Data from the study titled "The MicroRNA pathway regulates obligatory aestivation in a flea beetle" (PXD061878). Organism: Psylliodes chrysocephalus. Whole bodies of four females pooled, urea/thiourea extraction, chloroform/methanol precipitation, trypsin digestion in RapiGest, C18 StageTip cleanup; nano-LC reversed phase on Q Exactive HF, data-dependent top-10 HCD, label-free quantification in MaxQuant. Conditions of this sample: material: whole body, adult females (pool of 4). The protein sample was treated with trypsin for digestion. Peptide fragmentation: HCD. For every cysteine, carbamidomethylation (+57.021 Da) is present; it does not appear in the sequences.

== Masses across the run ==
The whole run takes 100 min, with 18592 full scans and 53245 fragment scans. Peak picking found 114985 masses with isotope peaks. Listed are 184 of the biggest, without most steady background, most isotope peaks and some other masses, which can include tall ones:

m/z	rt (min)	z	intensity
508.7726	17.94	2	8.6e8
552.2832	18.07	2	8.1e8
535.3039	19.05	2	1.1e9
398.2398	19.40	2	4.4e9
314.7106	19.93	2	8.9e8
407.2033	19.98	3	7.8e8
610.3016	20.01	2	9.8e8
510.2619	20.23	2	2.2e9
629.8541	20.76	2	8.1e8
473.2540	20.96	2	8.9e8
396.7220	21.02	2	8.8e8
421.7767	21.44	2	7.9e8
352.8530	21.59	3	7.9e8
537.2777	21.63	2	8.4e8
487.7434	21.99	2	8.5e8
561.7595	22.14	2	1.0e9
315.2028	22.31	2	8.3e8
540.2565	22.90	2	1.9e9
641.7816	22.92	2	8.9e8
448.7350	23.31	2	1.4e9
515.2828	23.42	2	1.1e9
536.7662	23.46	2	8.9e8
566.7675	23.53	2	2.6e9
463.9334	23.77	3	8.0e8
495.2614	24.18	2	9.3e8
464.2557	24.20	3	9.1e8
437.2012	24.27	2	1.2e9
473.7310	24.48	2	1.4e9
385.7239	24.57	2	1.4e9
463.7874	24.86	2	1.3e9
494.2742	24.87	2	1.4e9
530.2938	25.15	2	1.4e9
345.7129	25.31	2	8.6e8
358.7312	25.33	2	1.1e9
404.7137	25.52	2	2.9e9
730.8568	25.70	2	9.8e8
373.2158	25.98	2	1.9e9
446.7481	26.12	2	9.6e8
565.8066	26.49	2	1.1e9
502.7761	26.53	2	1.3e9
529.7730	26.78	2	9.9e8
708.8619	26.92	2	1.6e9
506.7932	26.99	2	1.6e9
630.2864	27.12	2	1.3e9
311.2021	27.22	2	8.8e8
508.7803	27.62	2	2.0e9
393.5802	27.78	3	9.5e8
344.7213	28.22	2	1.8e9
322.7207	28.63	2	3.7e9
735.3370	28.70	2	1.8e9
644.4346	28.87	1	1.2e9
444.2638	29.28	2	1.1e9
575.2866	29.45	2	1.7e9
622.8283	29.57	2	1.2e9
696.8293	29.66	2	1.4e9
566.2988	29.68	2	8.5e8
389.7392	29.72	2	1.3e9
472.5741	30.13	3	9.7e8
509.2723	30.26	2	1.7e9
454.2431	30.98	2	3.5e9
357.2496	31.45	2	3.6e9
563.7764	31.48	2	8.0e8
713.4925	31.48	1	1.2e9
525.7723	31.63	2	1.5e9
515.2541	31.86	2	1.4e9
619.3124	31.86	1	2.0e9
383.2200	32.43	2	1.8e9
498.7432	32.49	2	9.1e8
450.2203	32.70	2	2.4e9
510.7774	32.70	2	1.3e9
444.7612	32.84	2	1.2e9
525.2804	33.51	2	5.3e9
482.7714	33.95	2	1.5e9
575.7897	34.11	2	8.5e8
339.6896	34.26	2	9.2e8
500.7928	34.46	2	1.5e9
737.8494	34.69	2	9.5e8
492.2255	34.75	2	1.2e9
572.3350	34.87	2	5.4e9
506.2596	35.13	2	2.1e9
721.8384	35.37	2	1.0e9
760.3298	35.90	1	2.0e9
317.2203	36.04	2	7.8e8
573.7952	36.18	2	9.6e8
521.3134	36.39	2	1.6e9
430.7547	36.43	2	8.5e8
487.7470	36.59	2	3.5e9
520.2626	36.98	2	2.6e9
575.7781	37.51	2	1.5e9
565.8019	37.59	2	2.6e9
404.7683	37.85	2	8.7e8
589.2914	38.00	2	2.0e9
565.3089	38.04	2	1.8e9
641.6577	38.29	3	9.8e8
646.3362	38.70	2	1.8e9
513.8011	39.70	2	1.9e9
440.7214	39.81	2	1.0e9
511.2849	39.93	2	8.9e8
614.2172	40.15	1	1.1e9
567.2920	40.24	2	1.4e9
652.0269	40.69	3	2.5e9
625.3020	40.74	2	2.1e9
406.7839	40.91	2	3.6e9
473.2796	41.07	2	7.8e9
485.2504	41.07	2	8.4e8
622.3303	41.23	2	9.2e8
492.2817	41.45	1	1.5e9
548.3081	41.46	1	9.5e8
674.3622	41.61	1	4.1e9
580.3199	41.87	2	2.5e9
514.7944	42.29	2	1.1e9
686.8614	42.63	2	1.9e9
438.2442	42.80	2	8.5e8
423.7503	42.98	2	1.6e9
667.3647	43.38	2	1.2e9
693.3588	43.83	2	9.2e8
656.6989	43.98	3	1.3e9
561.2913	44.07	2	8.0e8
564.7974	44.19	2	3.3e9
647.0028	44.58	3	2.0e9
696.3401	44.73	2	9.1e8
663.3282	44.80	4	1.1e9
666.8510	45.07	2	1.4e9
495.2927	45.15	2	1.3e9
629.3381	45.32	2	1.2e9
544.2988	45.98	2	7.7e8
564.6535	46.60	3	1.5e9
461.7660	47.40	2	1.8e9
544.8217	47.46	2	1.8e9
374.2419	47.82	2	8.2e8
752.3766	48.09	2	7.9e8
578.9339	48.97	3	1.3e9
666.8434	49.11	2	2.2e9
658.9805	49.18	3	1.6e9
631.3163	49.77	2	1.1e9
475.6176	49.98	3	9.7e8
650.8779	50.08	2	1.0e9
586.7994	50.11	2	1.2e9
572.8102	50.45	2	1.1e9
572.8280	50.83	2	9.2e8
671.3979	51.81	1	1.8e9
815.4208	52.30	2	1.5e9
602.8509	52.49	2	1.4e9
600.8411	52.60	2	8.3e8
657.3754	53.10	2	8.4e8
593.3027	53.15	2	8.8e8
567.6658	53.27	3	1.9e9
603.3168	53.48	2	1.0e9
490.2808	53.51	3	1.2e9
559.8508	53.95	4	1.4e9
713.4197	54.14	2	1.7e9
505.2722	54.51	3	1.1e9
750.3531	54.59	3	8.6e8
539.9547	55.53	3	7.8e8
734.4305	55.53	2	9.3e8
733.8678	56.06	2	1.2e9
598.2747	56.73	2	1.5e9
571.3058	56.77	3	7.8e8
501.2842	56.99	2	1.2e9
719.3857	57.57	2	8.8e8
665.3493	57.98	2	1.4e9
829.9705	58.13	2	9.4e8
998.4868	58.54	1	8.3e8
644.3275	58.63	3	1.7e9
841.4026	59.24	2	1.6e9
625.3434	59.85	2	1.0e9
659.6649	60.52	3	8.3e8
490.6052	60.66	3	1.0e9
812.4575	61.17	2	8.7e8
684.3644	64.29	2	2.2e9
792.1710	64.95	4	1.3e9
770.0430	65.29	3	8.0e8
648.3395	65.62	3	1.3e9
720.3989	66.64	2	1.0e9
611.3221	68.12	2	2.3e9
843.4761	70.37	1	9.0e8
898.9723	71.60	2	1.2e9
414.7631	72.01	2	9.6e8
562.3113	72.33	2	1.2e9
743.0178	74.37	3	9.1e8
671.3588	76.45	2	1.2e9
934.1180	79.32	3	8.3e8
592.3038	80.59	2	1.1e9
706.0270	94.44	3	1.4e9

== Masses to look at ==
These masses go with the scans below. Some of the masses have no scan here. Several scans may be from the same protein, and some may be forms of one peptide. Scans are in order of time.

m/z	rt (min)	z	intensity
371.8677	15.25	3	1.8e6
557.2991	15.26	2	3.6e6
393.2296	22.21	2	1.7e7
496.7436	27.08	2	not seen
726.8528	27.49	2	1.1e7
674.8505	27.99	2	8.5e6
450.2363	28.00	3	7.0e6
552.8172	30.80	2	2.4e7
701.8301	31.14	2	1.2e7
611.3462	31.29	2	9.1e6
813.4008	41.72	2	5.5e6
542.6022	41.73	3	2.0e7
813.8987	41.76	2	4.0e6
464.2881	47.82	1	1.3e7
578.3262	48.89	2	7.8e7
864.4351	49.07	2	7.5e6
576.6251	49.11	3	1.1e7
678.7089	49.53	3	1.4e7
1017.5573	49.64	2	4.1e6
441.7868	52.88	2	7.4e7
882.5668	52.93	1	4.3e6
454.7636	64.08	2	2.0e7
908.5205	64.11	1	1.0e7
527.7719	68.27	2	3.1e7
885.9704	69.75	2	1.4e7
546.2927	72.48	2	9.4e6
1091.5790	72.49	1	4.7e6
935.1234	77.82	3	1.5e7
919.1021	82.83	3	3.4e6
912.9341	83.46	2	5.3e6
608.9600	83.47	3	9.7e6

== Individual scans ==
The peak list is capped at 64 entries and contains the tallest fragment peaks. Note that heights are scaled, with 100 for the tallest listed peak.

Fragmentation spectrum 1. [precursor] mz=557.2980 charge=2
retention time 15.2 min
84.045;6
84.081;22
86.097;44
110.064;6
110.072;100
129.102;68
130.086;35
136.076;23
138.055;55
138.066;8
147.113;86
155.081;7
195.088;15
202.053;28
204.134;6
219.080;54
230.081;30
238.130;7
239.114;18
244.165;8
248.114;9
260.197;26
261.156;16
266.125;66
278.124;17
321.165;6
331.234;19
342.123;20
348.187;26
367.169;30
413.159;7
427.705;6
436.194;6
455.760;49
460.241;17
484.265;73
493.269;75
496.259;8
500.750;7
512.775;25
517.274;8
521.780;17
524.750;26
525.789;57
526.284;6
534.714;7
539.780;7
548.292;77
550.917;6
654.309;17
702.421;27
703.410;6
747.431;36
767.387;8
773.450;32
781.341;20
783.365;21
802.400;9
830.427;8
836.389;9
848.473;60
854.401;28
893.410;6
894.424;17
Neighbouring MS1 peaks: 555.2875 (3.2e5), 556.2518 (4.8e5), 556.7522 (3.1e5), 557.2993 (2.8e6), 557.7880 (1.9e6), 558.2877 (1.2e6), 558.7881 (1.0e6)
Fragment assignments: 84.045 [Imm-E-H2O], 84.081 [Imm-K-NH3], 86.097 [Imm-L/I], 110.072 [Imm-H], 129.102 [y1-H2O+], 130.086 [y1-NH3+], 147.113 [y1+], 195.088 [int. GH], 238.130 [a3+], 239.114 [int. HT], 248.114 [b3-H2O+], 260.197 [y2+], 266.125 [b3+], 331.234 [y3+], 367.169 [b4+], 427.705 [b9++], 436.194 [b5-H2O+], 484.265 [y9-H2O++], 493.269 [y9++], 512.775 [y10-H2O++], 521.780 [y10++], 548.292 [parent-H2O++], 747.431 [y7+], 783.365 [b8+], 836.389 [b9-H2O+], 848.473 [y8+], 854.401 [b9+]
Plausible peptides: {"AGHTSTVEALK": 0.99}

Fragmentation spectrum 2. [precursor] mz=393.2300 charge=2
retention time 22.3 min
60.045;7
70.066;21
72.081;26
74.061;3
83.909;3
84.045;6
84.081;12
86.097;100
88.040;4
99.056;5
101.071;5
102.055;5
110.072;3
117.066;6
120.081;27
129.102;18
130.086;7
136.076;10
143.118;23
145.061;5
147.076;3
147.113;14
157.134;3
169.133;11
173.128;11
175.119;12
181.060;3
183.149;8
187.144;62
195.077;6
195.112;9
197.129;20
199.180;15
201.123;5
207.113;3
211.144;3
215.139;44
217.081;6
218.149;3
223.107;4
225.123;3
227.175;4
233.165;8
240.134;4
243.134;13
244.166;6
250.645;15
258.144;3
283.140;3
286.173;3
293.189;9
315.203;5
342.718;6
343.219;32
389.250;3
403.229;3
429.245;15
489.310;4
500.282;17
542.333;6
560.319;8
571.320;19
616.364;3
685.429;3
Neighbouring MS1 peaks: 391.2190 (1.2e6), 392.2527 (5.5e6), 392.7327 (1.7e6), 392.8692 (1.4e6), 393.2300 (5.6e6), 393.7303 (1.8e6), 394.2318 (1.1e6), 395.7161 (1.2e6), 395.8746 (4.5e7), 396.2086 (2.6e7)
Fragment assignments: 70.066 [Imm-P], 74.061 [a1+], 86.097 [Imm-L/I], 88.040 [Imm-D], 175.119 [y1+], 183.149 [int. PL-CO], 187.144 [a2+], 197.129 [b2-H2O+], 211.144 [int. PL], 215.139 [b2+], 250.645 [y4++], 286.173 [b3+], 403.229 [y3+], 500.282 [y4+], 571.320 [y5+]
Plausible peptides: {"TLAPLDR": 0.70, "TIAPLDR": 0.20}

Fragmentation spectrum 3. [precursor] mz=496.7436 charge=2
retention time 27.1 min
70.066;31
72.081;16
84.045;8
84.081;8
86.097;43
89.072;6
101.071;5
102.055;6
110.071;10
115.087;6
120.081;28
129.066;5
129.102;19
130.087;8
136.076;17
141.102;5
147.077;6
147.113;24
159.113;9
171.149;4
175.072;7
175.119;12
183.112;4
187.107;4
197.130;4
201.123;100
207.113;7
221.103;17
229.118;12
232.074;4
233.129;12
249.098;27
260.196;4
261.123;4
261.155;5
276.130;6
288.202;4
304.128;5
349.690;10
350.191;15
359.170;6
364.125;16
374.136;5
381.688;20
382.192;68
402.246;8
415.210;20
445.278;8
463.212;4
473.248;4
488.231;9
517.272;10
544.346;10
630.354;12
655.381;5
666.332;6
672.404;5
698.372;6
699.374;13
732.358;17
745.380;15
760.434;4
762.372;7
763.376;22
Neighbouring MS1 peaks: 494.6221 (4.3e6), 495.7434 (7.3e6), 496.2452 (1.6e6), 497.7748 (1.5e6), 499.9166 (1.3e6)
Fragment assignments: 70.066 [Imm-P], 84.045 [Imm-E-H2O], 84.081 [Imm-K-NH3], 86.097 [Imm-L/I], 102.055 [Imm-E], 129.102 [y1-H2O+], 130.087 [y1-NH3+], 136.076 [Imm-Y], 147.113 [y1+], 233.129 [a2+], 261.123 [b2+], 415.210 [y7++], 488.231 [parent-NH3++], 732.358 [y6+]
Plausible peptides: {"YPPDMLEK": 0.45}

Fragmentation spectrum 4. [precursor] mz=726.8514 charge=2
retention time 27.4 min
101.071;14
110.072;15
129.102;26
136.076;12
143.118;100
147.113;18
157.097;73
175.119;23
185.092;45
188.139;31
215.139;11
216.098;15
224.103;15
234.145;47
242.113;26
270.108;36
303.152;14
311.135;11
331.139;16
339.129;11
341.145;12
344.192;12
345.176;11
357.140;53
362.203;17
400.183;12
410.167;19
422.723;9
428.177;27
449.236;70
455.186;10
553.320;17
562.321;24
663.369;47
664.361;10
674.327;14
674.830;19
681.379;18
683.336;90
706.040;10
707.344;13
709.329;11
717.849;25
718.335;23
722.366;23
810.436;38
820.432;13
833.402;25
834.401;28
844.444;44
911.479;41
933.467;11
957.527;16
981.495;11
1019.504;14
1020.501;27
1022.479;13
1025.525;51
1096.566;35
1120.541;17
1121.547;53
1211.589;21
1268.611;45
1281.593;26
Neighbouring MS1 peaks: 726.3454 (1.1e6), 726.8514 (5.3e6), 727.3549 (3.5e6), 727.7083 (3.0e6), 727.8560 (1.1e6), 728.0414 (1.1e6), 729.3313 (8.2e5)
Fragment assignments: 101.071 [Imm-Q], 129.102 [y1-H2O+], 147.113 [y1+], 157.097 [a2+], 185.092 [b2+], 215.139 [int. TL], 216.098 [int. NT], 224.103 [b3-H2O+], 234.145 [y2+], 242.113 [b3+], 270.108 [int. PGD], 339.129 [b4-H2O+], 341.145 [int. PGDA], 344.192 [y3-H2O+], 345.176 [y3-NH3+], 357.140 [b4+], 362.203 [y3+], 400.183 [a5+], 410.167 [b5-H2O+], 428.177 [b5+], 449.236 [y4+], 455.186 [int. PGDAN], 562.321 [y5+], 663.369 [y6+], 674.327 [y13-H2O++], 674.830 [y13-H2O++ 13C], 683.336 [y13++], 717.849 [parent-H2O++], 718.335 [parent-NH3++], 810.436 [y7+], 911.479 [y8+], 1025.525 [y9+], 1096.566 [y10+], 1211.589 [y11+], 1268.611 [y12+]
Plausible peptides: {"SPGDANTFTLSQSK": 0.99}
Further peaks fit a co-eluting peptide: ELAHQQIM[Oxidation]QQIYQHQLR, charge 3, m/z 727.37; its peaks: 175.119 [y1+], 553.320 [y4+], 681.379 [y5+], 707.344 [b6+], 820.432 [b7+], 844.444 [y6+], 957.527 [y7+]

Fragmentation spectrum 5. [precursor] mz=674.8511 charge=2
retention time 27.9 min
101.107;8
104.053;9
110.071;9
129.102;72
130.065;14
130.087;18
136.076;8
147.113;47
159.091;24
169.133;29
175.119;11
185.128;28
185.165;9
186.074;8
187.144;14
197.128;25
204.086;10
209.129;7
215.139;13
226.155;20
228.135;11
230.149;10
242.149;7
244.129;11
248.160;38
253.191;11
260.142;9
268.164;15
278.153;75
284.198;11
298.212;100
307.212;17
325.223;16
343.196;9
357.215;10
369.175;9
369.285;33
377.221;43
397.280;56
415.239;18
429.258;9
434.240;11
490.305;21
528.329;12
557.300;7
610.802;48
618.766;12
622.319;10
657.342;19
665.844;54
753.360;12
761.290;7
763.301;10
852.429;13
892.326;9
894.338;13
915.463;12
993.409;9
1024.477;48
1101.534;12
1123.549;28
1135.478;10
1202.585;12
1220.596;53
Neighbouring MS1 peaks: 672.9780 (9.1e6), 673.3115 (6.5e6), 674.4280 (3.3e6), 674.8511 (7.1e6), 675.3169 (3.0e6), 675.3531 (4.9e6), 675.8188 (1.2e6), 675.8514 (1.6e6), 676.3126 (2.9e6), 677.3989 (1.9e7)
Fragment assignments: 101.107 [a1+], 104.053 [Imm-M], 129.102 [y1-H2O+], 130.087 [y1-NH3+], 147.113 [y1+], 159.091 [Imm-W], 209.129 [b2-NH3+], 226.155 [b2+], 230.149 [y2-H2O+], 248.160 [y2+], 307.212 [b3-H2O+], 325.223 [b3+], 369.175 [int. PVGD], 434.240 [y3+], 610.802 [y11++], 622.319 [y5+], 665.844 [parent-H2O++], 753.360 [y6+], 852.429 [y7+], 915.463 [b9+], 1024.477 [y9+], 1101.534 [b10+], 1123.549 [y10+], 1202.585 [b11+], 1220.596 [y11+]
Plausible peptides: {"KPVGDVMSTWTK": 0.99}

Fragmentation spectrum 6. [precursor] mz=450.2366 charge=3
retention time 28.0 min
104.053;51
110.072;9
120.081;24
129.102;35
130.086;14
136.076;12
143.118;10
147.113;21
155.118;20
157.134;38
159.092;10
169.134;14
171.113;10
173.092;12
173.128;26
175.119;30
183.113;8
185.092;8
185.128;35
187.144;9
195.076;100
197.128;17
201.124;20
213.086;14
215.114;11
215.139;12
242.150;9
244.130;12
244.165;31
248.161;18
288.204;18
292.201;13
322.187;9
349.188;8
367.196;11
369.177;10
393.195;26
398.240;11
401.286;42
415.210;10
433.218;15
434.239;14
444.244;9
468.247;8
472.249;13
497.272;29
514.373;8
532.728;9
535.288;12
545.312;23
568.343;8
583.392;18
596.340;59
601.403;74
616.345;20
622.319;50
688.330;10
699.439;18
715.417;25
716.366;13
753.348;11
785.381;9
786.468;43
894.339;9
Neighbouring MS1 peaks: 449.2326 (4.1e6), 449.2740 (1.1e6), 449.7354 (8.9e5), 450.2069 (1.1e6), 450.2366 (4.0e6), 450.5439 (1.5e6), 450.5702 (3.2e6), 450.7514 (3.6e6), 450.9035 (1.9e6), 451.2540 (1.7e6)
Same neutral mass as scan 5, in a different charge state and at about the same time. Recurring here: that scan's y1+, y2+, y3+ and y5+.
Fragment assignments: 104.053 [Imm-M], 129.102 [y1-H2O+], 130.086 [y1-NH3+], 147.113 [y1+], 159.092 [Imm-W], 183.113 [b4-NH3++], 248.161 [y2+], 369.177 [int. PVGD], 434.239 [y3+], 468.247 [int. PVGDV], 497.272 [b5+], 535.288 [y4+], 568.343 [a6+], 596.340 [b6+], 622.319 [y5+]
Plausible peptides: {"KPVGDVMSTWTK": 0.99}

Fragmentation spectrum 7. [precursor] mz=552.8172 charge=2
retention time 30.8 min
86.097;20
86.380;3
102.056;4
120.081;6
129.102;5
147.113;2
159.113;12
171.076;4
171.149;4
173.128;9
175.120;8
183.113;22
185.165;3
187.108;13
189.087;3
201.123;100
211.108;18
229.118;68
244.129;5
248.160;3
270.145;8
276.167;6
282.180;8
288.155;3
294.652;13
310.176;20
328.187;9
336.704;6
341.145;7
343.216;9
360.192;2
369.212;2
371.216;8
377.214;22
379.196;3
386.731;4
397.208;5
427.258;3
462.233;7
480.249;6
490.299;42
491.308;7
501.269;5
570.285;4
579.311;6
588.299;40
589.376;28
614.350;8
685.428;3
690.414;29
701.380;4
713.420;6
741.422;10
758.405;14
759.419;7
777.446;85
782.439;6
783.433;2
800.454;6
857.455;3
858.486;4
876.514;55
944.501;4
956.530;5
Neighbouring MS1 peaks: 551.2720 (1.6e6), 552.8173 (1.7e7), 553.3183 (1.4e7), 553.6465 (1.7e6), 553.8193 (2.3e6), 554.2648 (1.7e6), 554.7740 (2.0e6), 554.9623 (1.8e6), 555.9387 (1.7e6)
Fragment assignments: 86.097 [Imm-L/I], 102.056 [a1+], 159.113 [int. VS-CO], 171.076 [int. ST-H2O], 175.120 [y1+], 187.108 [int. VS], 189.087 [int. ST], 201.123 [a2+], 211.108 [b2-H2O+], 229.118 [b2+], 270.145 [int. VST-H2O], 276.167 [y2+], 288.155 [int. VST], 310.176 [b3-H2O+], 328.187 [b3+], 336.704 [y6-H2O++], 360.192 [y3-NH3+], 377.214 [y3+], 397.208 [b4-H2O+], 490.299 [y4+], 690.414 [y6+], 777.446 [y7+], 876.514 [y8+]
Plausible peptides: {"EVVSTVLTTR": 0.99}

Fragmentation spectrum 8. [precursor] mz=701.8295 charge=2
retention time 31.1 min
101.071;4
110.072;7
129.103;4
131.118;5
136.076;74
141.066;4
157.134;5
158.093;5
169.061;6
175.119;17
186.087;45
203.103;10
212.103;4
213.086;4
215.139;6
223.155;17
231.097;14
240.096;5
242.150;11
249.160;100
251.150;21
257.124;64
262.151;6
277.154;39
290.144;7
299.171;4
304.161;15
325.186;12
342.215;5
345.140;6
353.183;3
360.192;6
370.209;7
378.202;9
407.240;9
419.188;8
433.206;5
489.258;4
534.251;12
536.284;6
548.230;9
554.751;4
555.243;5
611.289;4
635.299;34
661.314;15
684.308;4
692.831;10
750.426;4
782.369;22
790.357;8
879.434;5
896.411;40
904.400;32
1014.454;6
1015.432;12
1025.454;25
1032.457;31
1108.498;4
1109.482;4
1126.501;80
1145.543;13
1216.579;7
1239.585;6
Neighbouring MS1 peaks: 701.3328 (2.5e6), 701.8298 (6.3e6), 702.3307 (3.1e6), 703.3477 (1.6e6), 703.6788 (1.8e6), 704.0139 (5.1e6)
Fragment assignments: 136.076 [Imm-Y], 158.093 [y1-NH3+], 175.119 [y1+], 203.103 [int. TT], 213.086 [int. TE-H2O], 215.139 [int. LT], 231.097 [int. TE], 249.160 [a2+], 277.154 [b2+], 304.161 [y2+], 345.140 [int. TEN], 360.192 [b3-H2O+], 378.202 [b3+], 433.206 [y3+], 534.251 [y4+], 554.751 [y9-H2O++], 555.243 [y9-NH3++], 611.289 [y10-H2O++], 635.299 [y5+], 782.369 [y6+], 896.411 [y7+], 1025.454 [y8+], 1108.498 [y9-H2O+], 1109.482 [y9-NH3+], 1126.501 [y9+], 1239.585 [y10+]
Plausible peptides: {"YLTENFTTEER": 0.99}

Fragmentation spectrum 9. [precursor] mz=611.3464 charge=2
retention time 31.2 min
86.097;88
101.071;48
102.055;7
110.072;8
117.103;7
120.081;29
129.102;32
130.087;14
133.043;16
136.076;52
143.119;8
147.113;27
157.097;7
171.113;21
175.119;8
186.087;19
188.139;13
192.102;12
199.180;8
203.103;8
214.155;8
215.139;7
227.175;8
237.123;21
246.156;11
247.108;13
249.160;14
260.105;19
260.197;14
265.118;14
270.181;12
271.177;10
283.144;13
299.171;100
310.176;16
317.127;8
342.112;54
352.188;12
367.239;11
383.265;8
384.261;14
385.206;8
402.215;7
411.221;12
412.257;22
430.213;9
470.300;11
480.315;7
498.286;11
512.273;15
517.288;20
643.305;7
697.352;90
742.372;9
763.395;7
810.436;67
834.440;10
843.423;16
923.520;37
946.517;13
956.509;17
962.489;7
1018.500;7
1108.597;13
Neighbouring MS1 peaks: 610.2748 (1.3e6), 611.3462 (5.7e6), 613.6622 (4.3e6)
Fragment assignments: 86.097 [Imm-L/I], 101.071 [Imm-Q], 129.102 [y1-H2O+], 130.087 [y1-NH3+], 136.076 [Imm-Y], 143.119 [a2+], 147.113 [y1+], 171.113 [b2+], 186.087 [int. GQ], 199.180 [int. LL-CO], 203.103 [int. TT], 227.175 [int. LL], 237.123 [int. TY-CO], 247.108 [int. TY-H2O], 265.118 [int. TY], 271.177 [a3+], 299.171 [b3+], 310.176 [y2+], 384.261 [a4+], 411.221 [y3+], 412.257 [b4+], 512.273 [y4+], 517.288 [y9-H2O++], 697.352 [y6+], 810.436 [y7+], 923.520 [y8+], 1108.597 [y10+]
Plausible peptides: {"LGQLLGQTTYK": 0.99}

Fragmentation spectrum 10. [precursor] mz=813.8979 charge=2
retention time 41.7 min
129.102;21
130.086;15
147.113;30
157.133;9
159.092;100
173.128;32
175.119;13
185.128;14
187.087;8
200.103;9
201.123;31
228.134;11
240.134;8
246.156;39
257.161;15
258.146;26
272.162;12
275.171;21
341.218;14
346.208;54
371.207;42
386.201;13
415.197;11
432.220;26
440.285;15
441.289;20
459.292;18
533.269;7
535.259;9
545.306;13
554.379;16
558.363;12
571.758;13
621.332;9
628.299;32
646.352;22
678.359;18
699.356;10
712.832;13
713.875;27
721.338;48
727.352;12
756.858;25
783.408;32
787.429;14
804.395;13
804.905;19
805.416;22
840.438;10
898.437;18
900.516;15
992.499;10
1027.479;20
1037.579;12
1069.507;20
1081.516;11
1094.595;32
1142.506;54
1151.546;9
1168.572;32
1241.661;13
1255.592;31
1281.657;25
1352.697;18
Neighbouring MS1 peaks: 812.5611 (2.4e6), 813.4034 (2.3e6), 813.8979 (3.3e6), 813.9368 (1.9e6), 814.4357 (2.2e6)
Fragment assignments: 157.133 [a2+], 159.092 [Imm-W], 175.119 [y1+], 185.128 [b2+], 246.156 [y2+], 272.162 [int. TIG], 371.207 [b3+], 415.197 [y4-NH3+], 432.220 [y4+], 545.306 [y5+], 571.758 [y10++], 628.299 [y11++], 646.352 [y6+], 712.832 [y12-NH3++], 721.338 [y12++], 756.858 [y13++], 783.408 [y7+], 804.395 [parent-H2O++], 898.437 [y8+], 1027.479 [y9+], 1142.506 [y10+], 1255.592 [y11+]
Plausible peptides: {"LAWLDEDHTIGEAR as its M+1 isotope": 0.99}

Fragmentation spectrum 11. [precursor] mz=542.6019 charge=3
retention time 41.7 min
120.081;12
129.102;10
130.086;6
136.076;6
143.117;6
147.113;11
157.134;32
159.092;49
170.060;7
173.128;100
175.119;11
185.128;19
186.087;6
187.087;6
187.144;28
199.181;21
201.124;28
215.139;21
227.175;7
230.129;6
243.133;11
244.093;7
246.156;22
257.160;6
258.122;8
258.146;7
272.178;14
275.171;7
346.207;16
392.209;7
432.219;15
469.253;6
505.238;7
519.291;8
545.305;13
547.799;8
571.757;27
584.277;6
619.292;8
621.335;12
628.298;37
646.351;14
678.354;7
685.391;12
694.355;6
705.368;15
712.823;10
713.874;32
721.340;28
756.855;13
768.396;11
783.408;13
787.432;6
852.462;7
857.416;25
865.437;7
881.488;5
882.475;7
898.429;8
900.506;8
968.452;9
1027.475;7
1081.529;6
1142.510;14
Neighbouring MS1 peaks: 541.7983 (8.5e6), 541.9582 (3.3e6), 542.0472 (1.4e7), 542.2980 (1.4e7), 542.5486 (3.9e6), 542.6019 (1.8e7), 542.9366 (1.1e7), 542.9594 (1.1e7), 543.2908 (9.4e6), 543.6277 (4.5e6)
Fragment assignments: 157.134 [a2+], 159.092 [Imm-W], 175.119 [y1+], 185.128 [b2+], 246.156 [y2+], 392.209 [y7++], 432.219 [y4+], 505.238 [y9-H2O++], 545.305 [y5+], 571.757 [y10++], 619.292 [y11-H2O++], 628.298 [y11++], 646.351 [y6+], 712.823 [y12-NH3++], 721.340 [y12++], 756.855 [y13++], 783.408 [y7+], 898.429 [y8+], 1027.475 [y9+], 1142.510 [y10+]
Plausible peptides: {"LAWLDEDHTIGEAR": 0.99}
Further peaks fit a co-eluting peptide: KKLEADINELEIALDHANK, charge 4, m/z 541.80; its peaks: 147.113 [y1+], 469.253 [y4+], 584.277 [y5+], 685.391 [b6+], 768.396 [y7+], 881.488 [y8+]

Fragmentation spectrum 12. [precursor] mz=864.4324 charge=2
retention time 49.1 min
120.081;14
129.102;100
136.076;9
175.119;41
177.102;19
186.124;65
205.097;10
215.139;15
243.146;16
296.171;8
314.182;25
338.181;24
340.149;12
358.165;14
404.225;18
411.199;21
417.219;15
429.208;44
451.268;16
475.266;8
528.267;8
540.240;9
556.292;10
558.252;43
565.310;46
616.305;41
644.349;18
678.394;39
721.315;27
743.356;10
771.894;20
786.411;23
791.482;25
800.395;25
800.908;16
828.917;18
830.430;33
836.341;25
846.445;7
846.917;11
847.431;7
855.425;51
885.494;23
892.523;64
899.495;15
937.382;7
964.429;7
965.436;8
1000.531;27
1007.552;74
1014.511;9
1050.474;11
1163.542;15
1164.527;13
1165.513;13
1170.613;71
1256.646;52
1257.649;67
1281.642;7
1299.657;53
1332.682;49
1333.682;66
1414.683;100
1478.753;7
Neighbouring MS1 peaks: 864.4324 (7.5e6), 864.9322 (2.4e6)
Fragment assignments: 136.076 [Imm-Y], 175.119 [y1+], 186.124 [int. GK], 215.139 [int. TL], 243.146 [int. GGK], 296.171 [b4-H2O+], 314.182 [b4+], 338.181 [y2+], 411.199 [b5-H2O+], 429.208 [b5+], 451.268 [y3+], 540.240 [b6-H2O+], 558.252 [b6+], 565.310 [y4+], 678.394 [y5+], 721.315 [b7+], 771.894 [y12++], 791.482 [y6+], 828.917 [y14++], 836.341 [b8+], 855.425 [parent-H2O++], 892.523 [y7+], 937.382 [b9+], 1007.552 [y8+], 1050.474 [b10+], 1170.613 [y9+], 1281.642 [y10-H2O+], 1299.657 [y10+], 1414.683 [y11+]
Plausible peptides: {"AGGKDEYDTLLNLYR": 0.99}

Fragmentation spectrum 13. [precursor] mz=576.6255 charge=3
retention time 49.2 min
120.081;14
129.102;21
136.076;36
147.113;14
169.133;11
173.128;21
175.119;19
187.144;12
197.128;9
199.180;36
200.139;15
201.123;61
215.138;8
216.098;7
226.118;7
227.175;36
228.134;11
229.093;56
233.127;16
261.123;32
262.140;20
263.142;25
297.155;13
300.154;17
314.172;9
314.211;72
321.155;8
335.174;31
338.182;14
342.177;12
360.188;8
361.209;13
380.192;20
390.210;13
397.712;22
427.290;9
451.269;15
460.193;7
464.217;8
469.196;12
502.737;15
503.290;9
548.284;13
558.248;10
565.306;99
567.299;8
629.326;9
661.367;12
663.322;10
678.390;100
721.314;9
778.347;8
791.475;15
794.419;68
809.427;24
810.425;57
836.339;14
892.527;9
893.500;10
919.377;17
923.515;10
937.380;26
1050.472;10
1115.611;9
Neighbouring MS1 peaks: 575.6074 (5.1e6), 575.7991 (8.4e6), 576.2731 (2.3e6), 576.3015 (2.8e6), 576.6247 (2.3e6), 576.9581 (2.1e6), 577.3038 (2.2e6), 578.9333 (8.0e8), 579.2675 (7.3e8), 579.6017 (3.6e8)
Same neutral mass as scan 12, in a different charge state and at about the same time. Shared peaks include scan 12's b10+, y1+, y2+, y3+, y4+, y5+, y6+ and y7+.
Fragment assignments: 136.076 [Imm-Y], 175.119 [y1+], 297.155 [b4-NH3+], 321.155 [y2-NH3+], 338.182 [y2+], 451.269 [y3+], 460.193 [b9-H2O++], 469.196 [b9++], 548.284 [y4-NH3+], 558.248 [b6+], 565.306 [y4+], 661.367 [y5-NH3+], 678.390 [y5+], 721.314 [b7+], 791.475 [y6+], 836.339 [b8+], 892.527 [y7+], 919.377 [b9-H2O+], 937.380 [b9+], 1050.472 [b10+]
Plausible peptides: {"AGGKDEYDTLLNLYR": 0.99}

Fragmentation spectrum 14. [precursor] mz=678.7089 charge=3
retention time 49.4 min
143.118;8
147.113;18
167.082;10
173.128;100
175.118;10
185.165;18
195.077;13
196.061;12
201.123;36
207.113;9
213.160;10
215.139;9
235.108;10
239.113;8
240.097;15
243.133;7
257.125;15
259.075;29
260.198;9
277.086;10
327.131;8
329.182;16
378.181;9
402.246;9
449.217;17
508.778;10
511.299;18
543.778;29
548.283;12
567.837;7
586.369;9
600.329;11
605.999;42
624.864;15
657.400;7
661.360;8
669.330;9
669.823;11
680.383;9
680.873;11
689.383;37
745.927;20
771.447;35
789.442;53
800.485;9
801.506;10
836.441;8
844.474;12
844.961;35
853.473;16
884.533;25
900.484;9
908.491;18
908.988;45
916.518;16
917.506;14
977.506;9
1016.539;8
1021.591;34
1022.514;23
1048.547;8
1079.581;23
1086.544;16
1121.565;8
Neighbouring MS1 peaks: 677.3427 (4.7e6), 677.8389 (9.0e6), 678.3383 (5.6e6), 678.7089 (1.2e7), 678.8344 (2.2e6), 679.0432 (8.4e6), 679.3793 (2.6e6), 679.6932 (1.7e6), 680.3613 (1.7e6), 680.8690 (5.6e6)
Fragment assignments: 173.128 [a2+], 175.118 [y1+], 201.123 [b2+], 215.139 [int. IE-CO], 243.133 [int. IE], 257.125 [int. QQ], 329.182 [b3+], 402.246 [y3+], 511.299 [y9++], 567.837 [y10++], 586.369 [y5+], 624.864 [y11++], 657.400 [y6+], 680.383 [y12-H2O++], 680.873 [y12-NH3++], 689.383 [y12++], 745.927 [y13++], 771.447 [y7+], 789.442 [y14++], 844.474 [y15-H2O++], 844.961 [y15-NH3++], 853.473 [y15++], 884.533 [y8+], 908.491 [y16-H2O++], 908.988 [y16-NH3++], 917.506 [y16++], 1021.591 [y9+]
Plausible peptides: {"TVQQSIENIHLNAALLNR": 0.99}

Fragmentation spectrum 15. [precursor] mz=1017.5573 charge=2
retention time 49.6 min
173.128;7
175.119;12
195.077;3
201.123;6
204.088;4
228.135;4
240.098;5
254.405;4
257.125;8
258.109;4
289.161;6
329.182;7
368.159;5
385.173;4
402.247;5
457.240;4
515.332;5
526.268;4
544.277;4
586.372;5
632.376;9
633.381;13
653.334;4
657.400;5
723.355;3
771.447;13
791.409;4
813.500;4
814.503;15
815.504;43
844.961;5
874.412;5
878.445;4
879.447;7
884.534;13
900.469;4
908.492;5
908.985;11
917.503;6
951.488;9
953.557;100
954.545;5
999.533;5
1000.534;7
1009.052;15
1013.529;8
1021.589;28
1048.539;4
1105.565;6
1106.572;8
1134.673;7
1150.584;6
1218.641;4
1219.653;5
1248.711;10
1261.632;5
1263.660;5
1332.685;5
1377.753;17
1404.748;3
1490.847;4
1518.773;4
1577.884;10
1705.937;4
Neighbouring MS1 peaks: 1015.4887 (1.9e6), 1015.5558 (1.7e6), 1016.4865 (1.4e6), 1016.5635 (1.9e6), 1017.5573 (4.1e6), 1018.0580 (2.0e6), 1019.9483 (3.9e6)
Same neutral mass as scan 14, in a different charge state and at about the same time. Recurring here: that scan's y1+, y3+, y5+, y6+, y7+, y8+, y9+ and y16++.
Fragment assignments: 173.128 [a2+], 175.119 [y1+], 201.123 [b2+], 228.135 [int. VQ], 257.125 [int. QQ], 289.161 [y2+], 329.182 [b3+], 402.247 [y3+], 457.240 [b4+], 515.332 [y4+], 526.268 [b5-H2O+], 544.277 [b5+], 586.372 [y5+], 657.400 [y6+], 771.447 [y7+], 844.961 [y15-NH3++], 884.534 [y8+], 908.492 [y16-H2O++], 908.985 [y16-NH3++], 917.503 [y16++], 1009.052 [parent-NH3++], 1013.529 [b9+], 1021.589 [y9+], 1134.673 [y10+], 1150.584 [b10+], 1248.711 [y11+], 1263.660 [b11+], 1377.753 [y12+], 1490.847 [y13+], 1577.884 [y14+], 1705.937 [y15+]
Plausible peptides: {"TVQQSIENIHLNAALLNR": 0.99}

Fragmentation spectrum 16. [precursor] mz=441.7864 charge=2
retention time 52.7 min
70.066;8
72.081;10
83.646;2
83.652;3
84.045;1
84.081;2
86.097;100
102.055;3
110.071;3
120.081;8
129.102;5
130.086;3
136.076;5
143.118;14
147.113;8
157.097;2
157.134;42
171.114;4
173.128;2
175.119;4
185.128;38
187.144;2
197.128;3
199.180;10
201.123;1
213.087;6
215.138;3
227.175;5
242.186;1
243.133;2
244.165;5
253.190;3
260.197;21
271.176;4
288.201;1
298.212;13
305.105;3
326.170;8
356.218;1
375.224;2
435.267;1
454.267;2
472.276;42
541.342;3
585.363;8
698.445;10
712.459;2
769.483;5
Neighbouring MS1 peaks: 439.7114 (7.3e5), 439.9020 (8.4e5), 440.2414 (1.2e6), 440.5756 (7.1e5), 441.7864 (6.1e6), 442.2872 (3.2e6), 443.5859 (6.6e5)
Fragment assignments: 70.066 [Imm-P], 84.081 [Imm-K-NH3], 86.097 [Imm-L/I], 129.102 [y1-H2O+], 130.086 [y1-NH3+], 147.113 [y1+], 157.134 [a2+], 185.128 [b2+], 199.180 [int. LI-CO], 213.087 [int. PD], 227.175 [int. LI], 242.186 [y2-H2O+], 260.197 [y2+], 298.212 [b3+], 326.170 [int. IPD], 375.224 [y3+], 454.267 [y4-H2O+], 472.276 [y4+], 585.363 [y5+], 698.445 [y6+], 769.483 [y7+]
Plausible peptides: {"LALIPDLK": 0.99}

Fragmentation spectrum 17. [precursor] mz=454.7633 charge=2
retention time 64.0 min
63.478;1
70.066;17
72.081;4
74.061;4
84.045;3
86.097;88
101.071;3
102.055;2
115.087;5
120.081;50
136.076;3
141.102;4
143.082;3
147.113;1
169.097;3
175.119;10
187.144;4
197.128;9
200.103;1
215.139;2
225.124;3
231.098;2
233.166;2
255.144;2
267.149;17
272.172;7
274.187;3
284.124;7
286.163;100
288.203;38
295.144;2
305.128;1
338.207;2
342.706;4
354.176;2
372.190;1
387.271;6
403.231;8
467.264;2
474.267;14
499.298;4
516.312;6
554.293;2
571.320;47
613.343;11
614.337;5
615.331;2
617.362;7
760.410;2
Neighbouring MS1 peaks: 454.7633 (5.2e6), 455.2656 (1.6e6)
Fragment assignments: 70.066 [Imm-P], 84.045 [a1+], 86.097 [Imm-L/I], 101.071 [Imm-Q], 141.102 [int. PA-CO], 169.097 [int. PA], 175.119 [y1+], 197.128 [a2+], 225.124 [b2+], 284.124 [int. PAD], 286.163 [y5++], 288.203 [y2+], 338.207 [b3+], 342.706 [y6++], 403.231 [y3+], 474.267 [y4+], 554.293 [y5-NH3+], 571.320 [y5+]
Plausible peptides: {"[Gln->pyro-Glu]-QILPADLR": 0.99}

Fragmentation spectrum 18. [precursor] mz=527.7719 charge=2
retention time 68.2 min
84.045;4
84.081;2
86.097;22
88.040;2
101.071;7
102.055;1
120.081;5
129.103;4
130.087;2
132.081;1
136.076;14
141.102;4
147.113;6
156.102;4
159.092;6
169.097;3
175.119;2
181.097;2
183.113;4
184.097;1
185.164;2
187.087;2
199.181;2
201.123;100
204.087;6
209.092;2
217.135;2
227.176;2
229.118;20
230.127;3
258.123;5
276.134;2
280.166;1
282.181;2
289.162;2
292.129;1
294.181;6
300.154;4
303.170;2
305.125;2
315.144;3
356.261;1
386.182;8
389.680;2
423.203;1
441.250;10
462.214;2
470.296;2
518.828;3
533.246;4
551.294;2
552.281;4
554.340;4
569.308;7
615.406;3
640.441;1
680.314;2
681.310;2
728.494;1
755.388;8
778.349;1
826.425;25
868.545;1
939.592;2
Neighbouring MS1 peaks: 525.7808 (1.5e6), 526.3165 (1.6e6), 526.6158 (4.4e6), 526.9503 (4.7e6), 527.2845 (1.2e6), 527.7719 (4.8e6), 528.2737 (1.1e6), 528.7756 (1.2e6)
Fragment assignments: 84.045 [Imm-Q-NH3], 84.081 [Imm-K-NH3], 86.097 [Imm-L/I], 88.040 [a1+], 101.071 [Imm-Q], 120.081 [Imm-F], 129.103 [y1-H2O+], 130.087 [y1-NH3+], 147.113 [y1+], 159.092 [Imm-W], 201.123 [a2+], 229.118 [b2+], 230.127 [int. AW-CO], 258.123 [int. AW], 276.134 [int. QF], 294.181 [y2+], 300.154 [b3+], 315.144 [int. WQ], 386.182 [int. AWQ], 423.203 [int. QFF], 441.250 [y3+], 462.214 [int. WQF], 551.294 [y4-H2O+], 552.281 [y4-NH3+], 569.308 [y4+], 755.388 [y5+], 826.425 [y6+]
Plausible peptides: {"DIAWQFFK": 0.99}

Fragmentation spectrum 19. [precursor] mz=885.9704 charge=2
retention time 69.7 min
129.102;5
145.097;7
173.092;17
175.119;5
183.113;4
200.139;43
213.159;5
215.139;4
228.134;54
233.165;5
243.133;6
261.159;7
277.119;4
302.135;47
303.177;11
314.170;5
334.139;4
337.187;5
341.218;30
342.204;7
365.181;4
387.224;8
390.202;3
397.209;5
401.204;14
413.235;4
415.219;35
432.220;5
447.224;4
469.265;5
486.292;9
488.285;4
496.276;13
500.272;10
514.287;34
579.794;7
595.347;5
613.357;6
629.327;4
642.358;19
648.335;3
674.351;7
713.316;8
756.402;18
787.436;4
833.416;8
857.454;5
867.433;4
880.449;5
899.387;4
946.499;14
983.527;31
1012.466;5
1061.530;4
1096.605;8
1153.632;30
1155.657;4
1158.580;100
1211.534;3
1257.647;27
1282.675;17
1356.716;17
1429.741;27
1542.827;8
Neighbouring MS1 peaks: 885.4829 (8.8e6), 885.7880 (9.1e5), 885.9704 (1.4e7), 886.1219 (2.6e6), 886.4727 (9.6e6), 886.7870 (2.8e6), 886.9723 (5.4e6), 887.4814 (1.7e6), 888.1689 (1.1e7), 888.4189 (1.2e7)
Fragment assignments: 129.102 [y1-H2O+], 145.097 [a2+], 173.092 [b2+], 213.159 [int. IV], 215.139 [int. EI-CO], 243.133 [int. EI], 302.135 [b3+], 314.170 [int. AEI], 342.204 [int. EIV], 387.224 [a4+], 397.209 [b4-H2O+], 415.219 [b4+], 486.292 [a5+], 496.276 [b5-H2O+], 514.287 [b5+], 579.794 [y10++], 595.347 [b6-H2O+], 613.357 [b6+], 629.327 [y11++], 648.335 [y5+], 833.416 [y7+], 946.499 [y8+], 1061.530 [y9+], 1158.580 [y10+], 1257.647 [y11+], 1356.716 [y12+]
Plausible peptides: {"TAEIVVPDIGQSDWIK": 0.99}
Further peaks fit a co-eluting peptide: NIIFEGIVQNPLEQR, charge 2, m/z 885.48; its peaks: 175.119 [y1+], 228.134 [b2+], 303.177 [y2+], 341.218 [b3+], 432.220 [y3+], 488.285 [b4+], 642.358 [y5+], 674.351 [b6+], 756.402 [y6+], 787.436 [b7+], 983.527 [y8+], 1096.605 [y9+], 1153.632 [y10+], 1282.675 [y11+], 1429.741 [y12+], 1542.827 [y13+]

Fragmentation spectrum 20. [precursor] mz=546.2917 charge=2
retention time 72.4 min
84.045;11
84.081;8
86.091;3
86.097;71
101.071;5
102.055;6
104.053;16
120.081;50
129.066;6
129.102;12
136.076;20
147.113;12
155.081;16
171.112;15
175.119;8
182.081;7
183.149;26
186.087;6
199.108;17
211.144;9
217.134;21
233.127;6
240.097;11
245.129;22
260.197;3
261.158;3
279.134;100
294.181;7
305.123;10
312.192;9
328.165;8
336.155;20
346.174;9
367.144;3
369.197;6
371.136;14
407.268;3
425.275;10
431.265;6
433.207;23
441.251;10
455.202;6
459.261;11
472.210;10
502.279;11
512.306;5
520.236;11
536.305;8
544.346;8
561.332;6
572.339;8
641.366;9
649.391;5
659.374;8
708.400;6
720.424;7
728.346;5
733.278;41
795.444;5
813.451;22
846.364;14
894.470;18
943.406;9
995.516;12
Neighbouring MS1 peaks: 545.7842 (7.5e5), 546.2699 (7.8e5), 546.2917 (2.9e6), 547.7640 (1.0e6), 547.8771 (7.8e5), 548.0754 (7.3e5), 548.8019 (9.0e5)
Fragment assignments: 86.097 [Imm-L/I], 120.081 [Imm-F], 136.076 [Imm-Y], 155.081 [int. PG], 171.112 [int. PT-CO], 182.081 [y1+], 199.108 [int. PT], 217.134 [a2+], 245.129 [b2+], 279.134 [y2+], 294.181 [int. PTI-H2O], 312.192 [int. PTI], 328.165 [b3-H2O+], 336.155 [y3+], 346.174 [b3+], 425.275 [int. PTII], 431.265 [a4+], 433.207 [y4+], 441.251 [b4-H2O+], 459.261 [b4+], 512.306 [int. PTIIS], 520.236 [y5+], 544.346 [a5+], 572.339 [b5+], 641.366 [b6-H2O+], 659.374 [b6+], 795.444 [b8-H2O+], 813.451 [b8+]
Plausible peptides: {"FPTIISPGPY": 0.99}

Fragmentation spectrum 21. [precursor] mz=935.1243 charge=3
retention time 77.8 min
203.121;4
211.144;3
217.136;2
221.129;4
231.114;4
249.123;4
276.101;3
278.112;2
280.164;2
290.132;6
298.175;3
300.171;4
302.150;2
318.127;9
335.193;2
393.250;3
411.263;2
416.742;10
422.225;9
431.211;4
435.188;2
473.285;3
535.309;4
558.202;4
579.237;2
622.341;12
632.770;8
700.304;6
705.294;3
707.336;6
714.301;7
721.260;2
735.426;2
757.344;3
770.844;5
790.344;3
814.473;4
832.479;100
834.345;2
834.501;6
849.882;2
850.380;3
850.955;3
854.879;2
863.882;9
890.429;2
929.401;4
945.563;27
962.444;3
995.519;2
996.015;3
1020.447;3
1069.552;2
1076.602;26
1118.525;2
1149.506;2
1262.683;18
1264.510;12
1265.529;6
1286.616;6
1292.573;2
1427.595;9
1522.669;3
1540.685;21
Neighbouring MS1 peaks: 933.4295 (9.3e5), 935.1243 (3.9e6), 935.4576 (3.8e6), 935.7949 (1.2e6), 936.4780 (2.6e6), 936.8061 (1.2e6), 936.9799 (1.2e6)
Fragment assignments: 211.144 [int. IP], 221.129 [a2+], 231.114 [b2-H2O+], 249.123 [b2+], 280.164 [int. PIS-H2O], 290.132 [int. WM-CO], 298.175 [int. PIS], 300.171 [int. LW], 302.150 [b3-H2O+], 318.127 [int. WM], 335.193 [y3+], 411.263 [int. IPIS], 416.742 [y8++], 422.225 [y4+], 431.211 [int. LWM], 435.188 [b4+], 473.285 [y9++], 535.309 [y5+], 558.202 [int. PTDED], 579.237 [b6+], 622.341 [y6+], 632.770 [b12++], 705.294 [b13-H2O++], 707.336 [b7+], 714.301 [b13++], 735.426 [y7+], 770.844 [b14++], 814.473 [y8-H2O+], 832.479 [y8+], 854.879 [b15-H2O++], 863.882 [b15++], 929.401 [b16++], 945.563 [y9+], 1076.602 [y10+], 1149.506 [b11+], 1262.683 [y11+], 1427.595 [b13+], 1522.669 [b14-H2O+], 1540.685 [b14+]
Plausible peptides: {"FTADGSKPTDEDYLWMIPISISTSK as its M+1 isotope": 0.99}

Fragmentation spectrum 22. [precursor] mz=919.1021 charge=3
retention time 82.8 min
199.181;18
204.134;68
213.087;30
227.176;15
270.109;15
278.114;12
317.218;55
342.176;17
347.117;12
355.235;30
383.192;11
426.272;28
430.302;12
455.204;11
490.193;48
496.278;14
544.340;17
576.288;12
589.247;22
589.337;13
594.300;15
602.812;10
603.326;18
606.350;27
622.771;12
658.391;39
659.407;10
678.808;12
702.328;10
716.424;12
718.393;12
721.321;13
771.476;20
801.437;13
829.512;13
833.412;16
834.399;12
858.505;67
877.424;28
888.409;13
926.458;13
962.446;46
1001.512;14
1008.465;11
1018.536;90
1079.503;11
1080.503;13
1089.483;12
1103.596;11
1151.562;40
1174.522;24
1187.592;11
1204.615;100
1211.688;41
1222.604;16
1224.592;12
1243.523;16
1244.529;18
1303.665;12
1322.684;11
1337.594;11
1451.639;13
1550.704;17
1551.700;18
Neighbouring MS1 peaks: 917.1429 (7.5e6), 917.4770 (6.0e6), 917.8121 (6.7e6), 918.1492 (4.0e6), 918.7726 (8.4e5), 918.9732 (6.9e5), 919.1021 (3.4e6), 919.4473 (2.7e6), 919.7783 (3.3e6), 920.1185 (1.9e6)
Fragment assignments: 199.181 [a2+], 204.134 [y2+], 213.087 [int. PD], 227.176 [b2+], 317.218 [y3+], 342.176 [int. INN], 347.117 [int. WC], 355.235 [b3+], 426.272 [b4+], 430.302 [y4+], 544.340 [y5+], 589.337 [b5+], 594.300 [y10-NH3++], 602.812 [y10++], 658.391 [y6+], 771.476 [y7+], 833.412 [b7+], 858.505 [y8+], 962.446 [b8+], 1001.512 [y9-NH3+], 1018.536 [y9+], 1174.522 [b10+], 1187.592 [y10-NH3+], 1204.615 [y10+], 1337.594 [b11+], 1551.700 [b13+]
Plausible peptides: {"LLQAYEDEPDYN[Deamidated]VWCSINNILGK": 0.45, "LLQAYEDEPDYNVWCSINNILGK as its M+1 isotope": 0.45}

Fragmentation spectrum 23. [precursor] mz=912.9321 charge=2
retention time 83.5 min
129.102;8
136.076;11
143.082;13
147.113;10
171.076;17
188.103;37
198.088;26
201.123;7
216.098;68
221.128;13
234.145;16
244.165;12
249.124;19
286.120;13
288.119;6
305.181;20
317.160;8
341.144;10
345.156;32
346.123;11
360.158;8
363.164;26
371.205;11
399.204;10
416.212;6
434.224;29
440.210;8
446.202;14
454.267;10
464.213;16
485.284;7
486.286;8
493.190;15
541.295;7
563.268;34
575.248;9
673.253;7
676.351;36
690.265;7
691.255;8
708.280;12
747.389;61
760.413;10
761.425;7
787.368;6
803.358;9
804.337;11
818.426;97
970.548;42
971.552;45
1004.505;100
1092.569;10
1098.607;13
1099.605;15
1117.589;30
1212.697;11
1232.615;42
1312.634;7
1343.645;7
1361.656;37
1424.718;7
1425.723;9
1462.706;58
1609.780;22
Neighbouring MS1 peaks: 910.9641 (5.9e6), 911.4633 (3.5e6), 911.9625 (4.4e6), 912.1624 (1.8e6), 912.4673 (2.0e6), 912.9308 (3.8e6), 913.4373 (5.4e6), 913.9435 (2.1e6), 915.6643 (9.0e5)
Fragment assignments: 129.102 [y1-H2O+], 143.082 [int. AA], 147.113 [y1+], 188.103 [a2+], 198.088 [b2-H2O+], 216.098 [b2+], 221.128 [int. TF-CO], 234.145 [y2+], 249.124 [int. TF], 288.119 [int. EAS], 305.181 [y3+], 345.156 [b3-H2O+], 346.123 [int. TED], 363.164 [b3+], 371.205 [int. LWA], 416.212 [y4-H2O+], 434.224 [y4+], 446.202 [b4-H2O+], 464.213 [b4+], 493.190 [int. FTED], 563.268 [y5+], 575.248 [b5-H2O+], 676.351 [y6+], 691.255 [b6-NH3+], 708.280 [b6+], 747.389 [y7+], 803.358 [b7-H2O+], 804.337 [b7-NH3+], 818.426 [y8+], 1004.505 [y9+], 1117.589 [y10+], 1232.615 [y11+], 1343.645 [y12-H2O+], 1361.656 [y12+], 1462.706 [y13+], 1609.780 [y14+]
Plausible peptides: {"NTFTEDLWAALEEASK": 0.99}

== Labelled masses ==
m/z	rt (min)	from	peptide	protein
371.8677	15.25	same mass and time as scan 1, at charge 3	AGHTSTVEALK	Aminopeptidase (A0A9P0CUU5)
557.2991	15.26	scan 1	AGHTSTVEALK	Aminopeptidase (A0A9P0CUU5)
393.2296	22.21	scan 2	TLAPLDR (I or L uncertain)	Aminopeptidase (A0A9P0CUU5)
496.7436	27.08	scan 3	YPPDMLEK (only a guess)	Aminopeptidase (A0A9P0CUU5), if the peptide is right
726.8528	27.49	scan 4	SPGDANTFTLSQSK	Aminopeptidase (A0A9P0CUU5)
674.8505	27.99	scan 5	KPVGDVMSTWTK	Aminopeptidase (A0A9P0CUU5)
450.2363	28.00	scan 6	KPVGDVMSTWTK	Aminopeptidase (A0A9P0CUU5)
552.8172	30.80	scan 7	EVVSTVLTTR	Aminopeptidase (A0A9P0CUU5)
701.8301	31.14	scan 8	YLTENFTTEER	Aminopeptidase (A0A9P0CUU5)
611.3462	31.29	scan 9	LGQLLGQTTYK	Aminopeptidase (A0A9P0CUU5)
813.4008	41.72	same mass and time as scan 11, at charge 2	LAWLDEDHTIGEAR	Aminopeptidase (A0A9P0CUU5)
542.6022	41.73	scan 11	LAWLDEDHTIGEAR	Aminopeptidase (A0A9P0CUU5)
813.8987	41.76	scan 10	LAWLDEDHTIGEAR as its M+1 isotope	Aminopeptidase (A0A9P0CUU5)
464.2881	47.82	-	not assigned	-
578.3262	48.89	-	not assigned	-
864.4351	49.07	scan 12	AGGKDEYDTLLNLYR	Aminopeptidase (A0A9P0CUU5)
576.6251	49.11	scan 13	AGGKDEYDTLLNLYR	Aminopeptidase (A0A9P0CUU5)
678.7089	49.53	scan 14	TVQQSIENIHLNAALLNR	Aminopeptidase (A0A9P0CUU5)
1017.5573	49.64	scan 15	TVQQSIENIHLNAALLNR	Aminopeptidase (A0A9P0CUU5)
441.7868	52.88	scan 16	LALIPDLK	Aminopeptidase (A0A9P0CUU5)
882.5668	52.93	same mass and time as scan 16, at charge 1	LALIPDLK	Aminopeptidase (A0A9P0CUU5)
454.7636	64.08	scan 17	[Gln->pyro-Glu]-QILPADLR	Aminopeptidase (A0A9P0CUU5)
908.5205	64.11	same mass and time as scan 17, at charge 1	[Gln->pyro-Glu]-QILPADLR	Aminopeptidase (A0A9P0CUU5)
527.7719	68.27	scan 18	DIAWQFFK	Aminopeptidase (A0A9P0CUU5)
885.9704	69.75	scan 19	TAEIVVPDIGQSDWIK	Aminopeptidase (A0A9P0CUU5)
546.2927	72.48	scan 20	FPTIISPGPY	Aminopeptidase (A0A9P0CUU5)
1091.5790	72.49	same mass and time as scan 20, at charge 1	FPTIISPGPY	Aminopeptidase (A0A9P0CUU5)
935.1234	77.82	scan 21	FTADGSKPTDEDYLWMIPISISTSK as its M+1 isotope	Aminopeptidase (A0A9P0CUU5)
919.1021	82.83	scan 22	LLQAYEDEPDYN[Deamidated]VWCSINNILGK (uncertain)	Aminopeptidase (A0A9P0CUU5)
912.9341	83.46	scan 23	NTFTEDLWAALEEASK	Aminopeptidase (A0A9P0CUU5)
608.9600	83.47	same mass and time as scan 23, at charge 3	NTFTEDLWAALEEASK	Aminopeptidase (A0A9P0CUU5)

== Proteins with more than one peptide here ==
- Scans 1, 2, 4, 5, 6, 7, 8, 9, 10, 11, 12, 13, 14, 15, 16, 17, 18, 19, 20, 21, 22 and 23: 18 peptides of Aminopeptidase (PSYICH_LOCUS6241, A0A9P0CUU5). These scans cover residues 123-130, 189-198, 525-552, 565-603, 608-633, 662-668, 681-725, 766-779, 790-797, 807-821, 877-884, 905-915 and 934-951 of its 963 residues. Scan 3 may belong here too.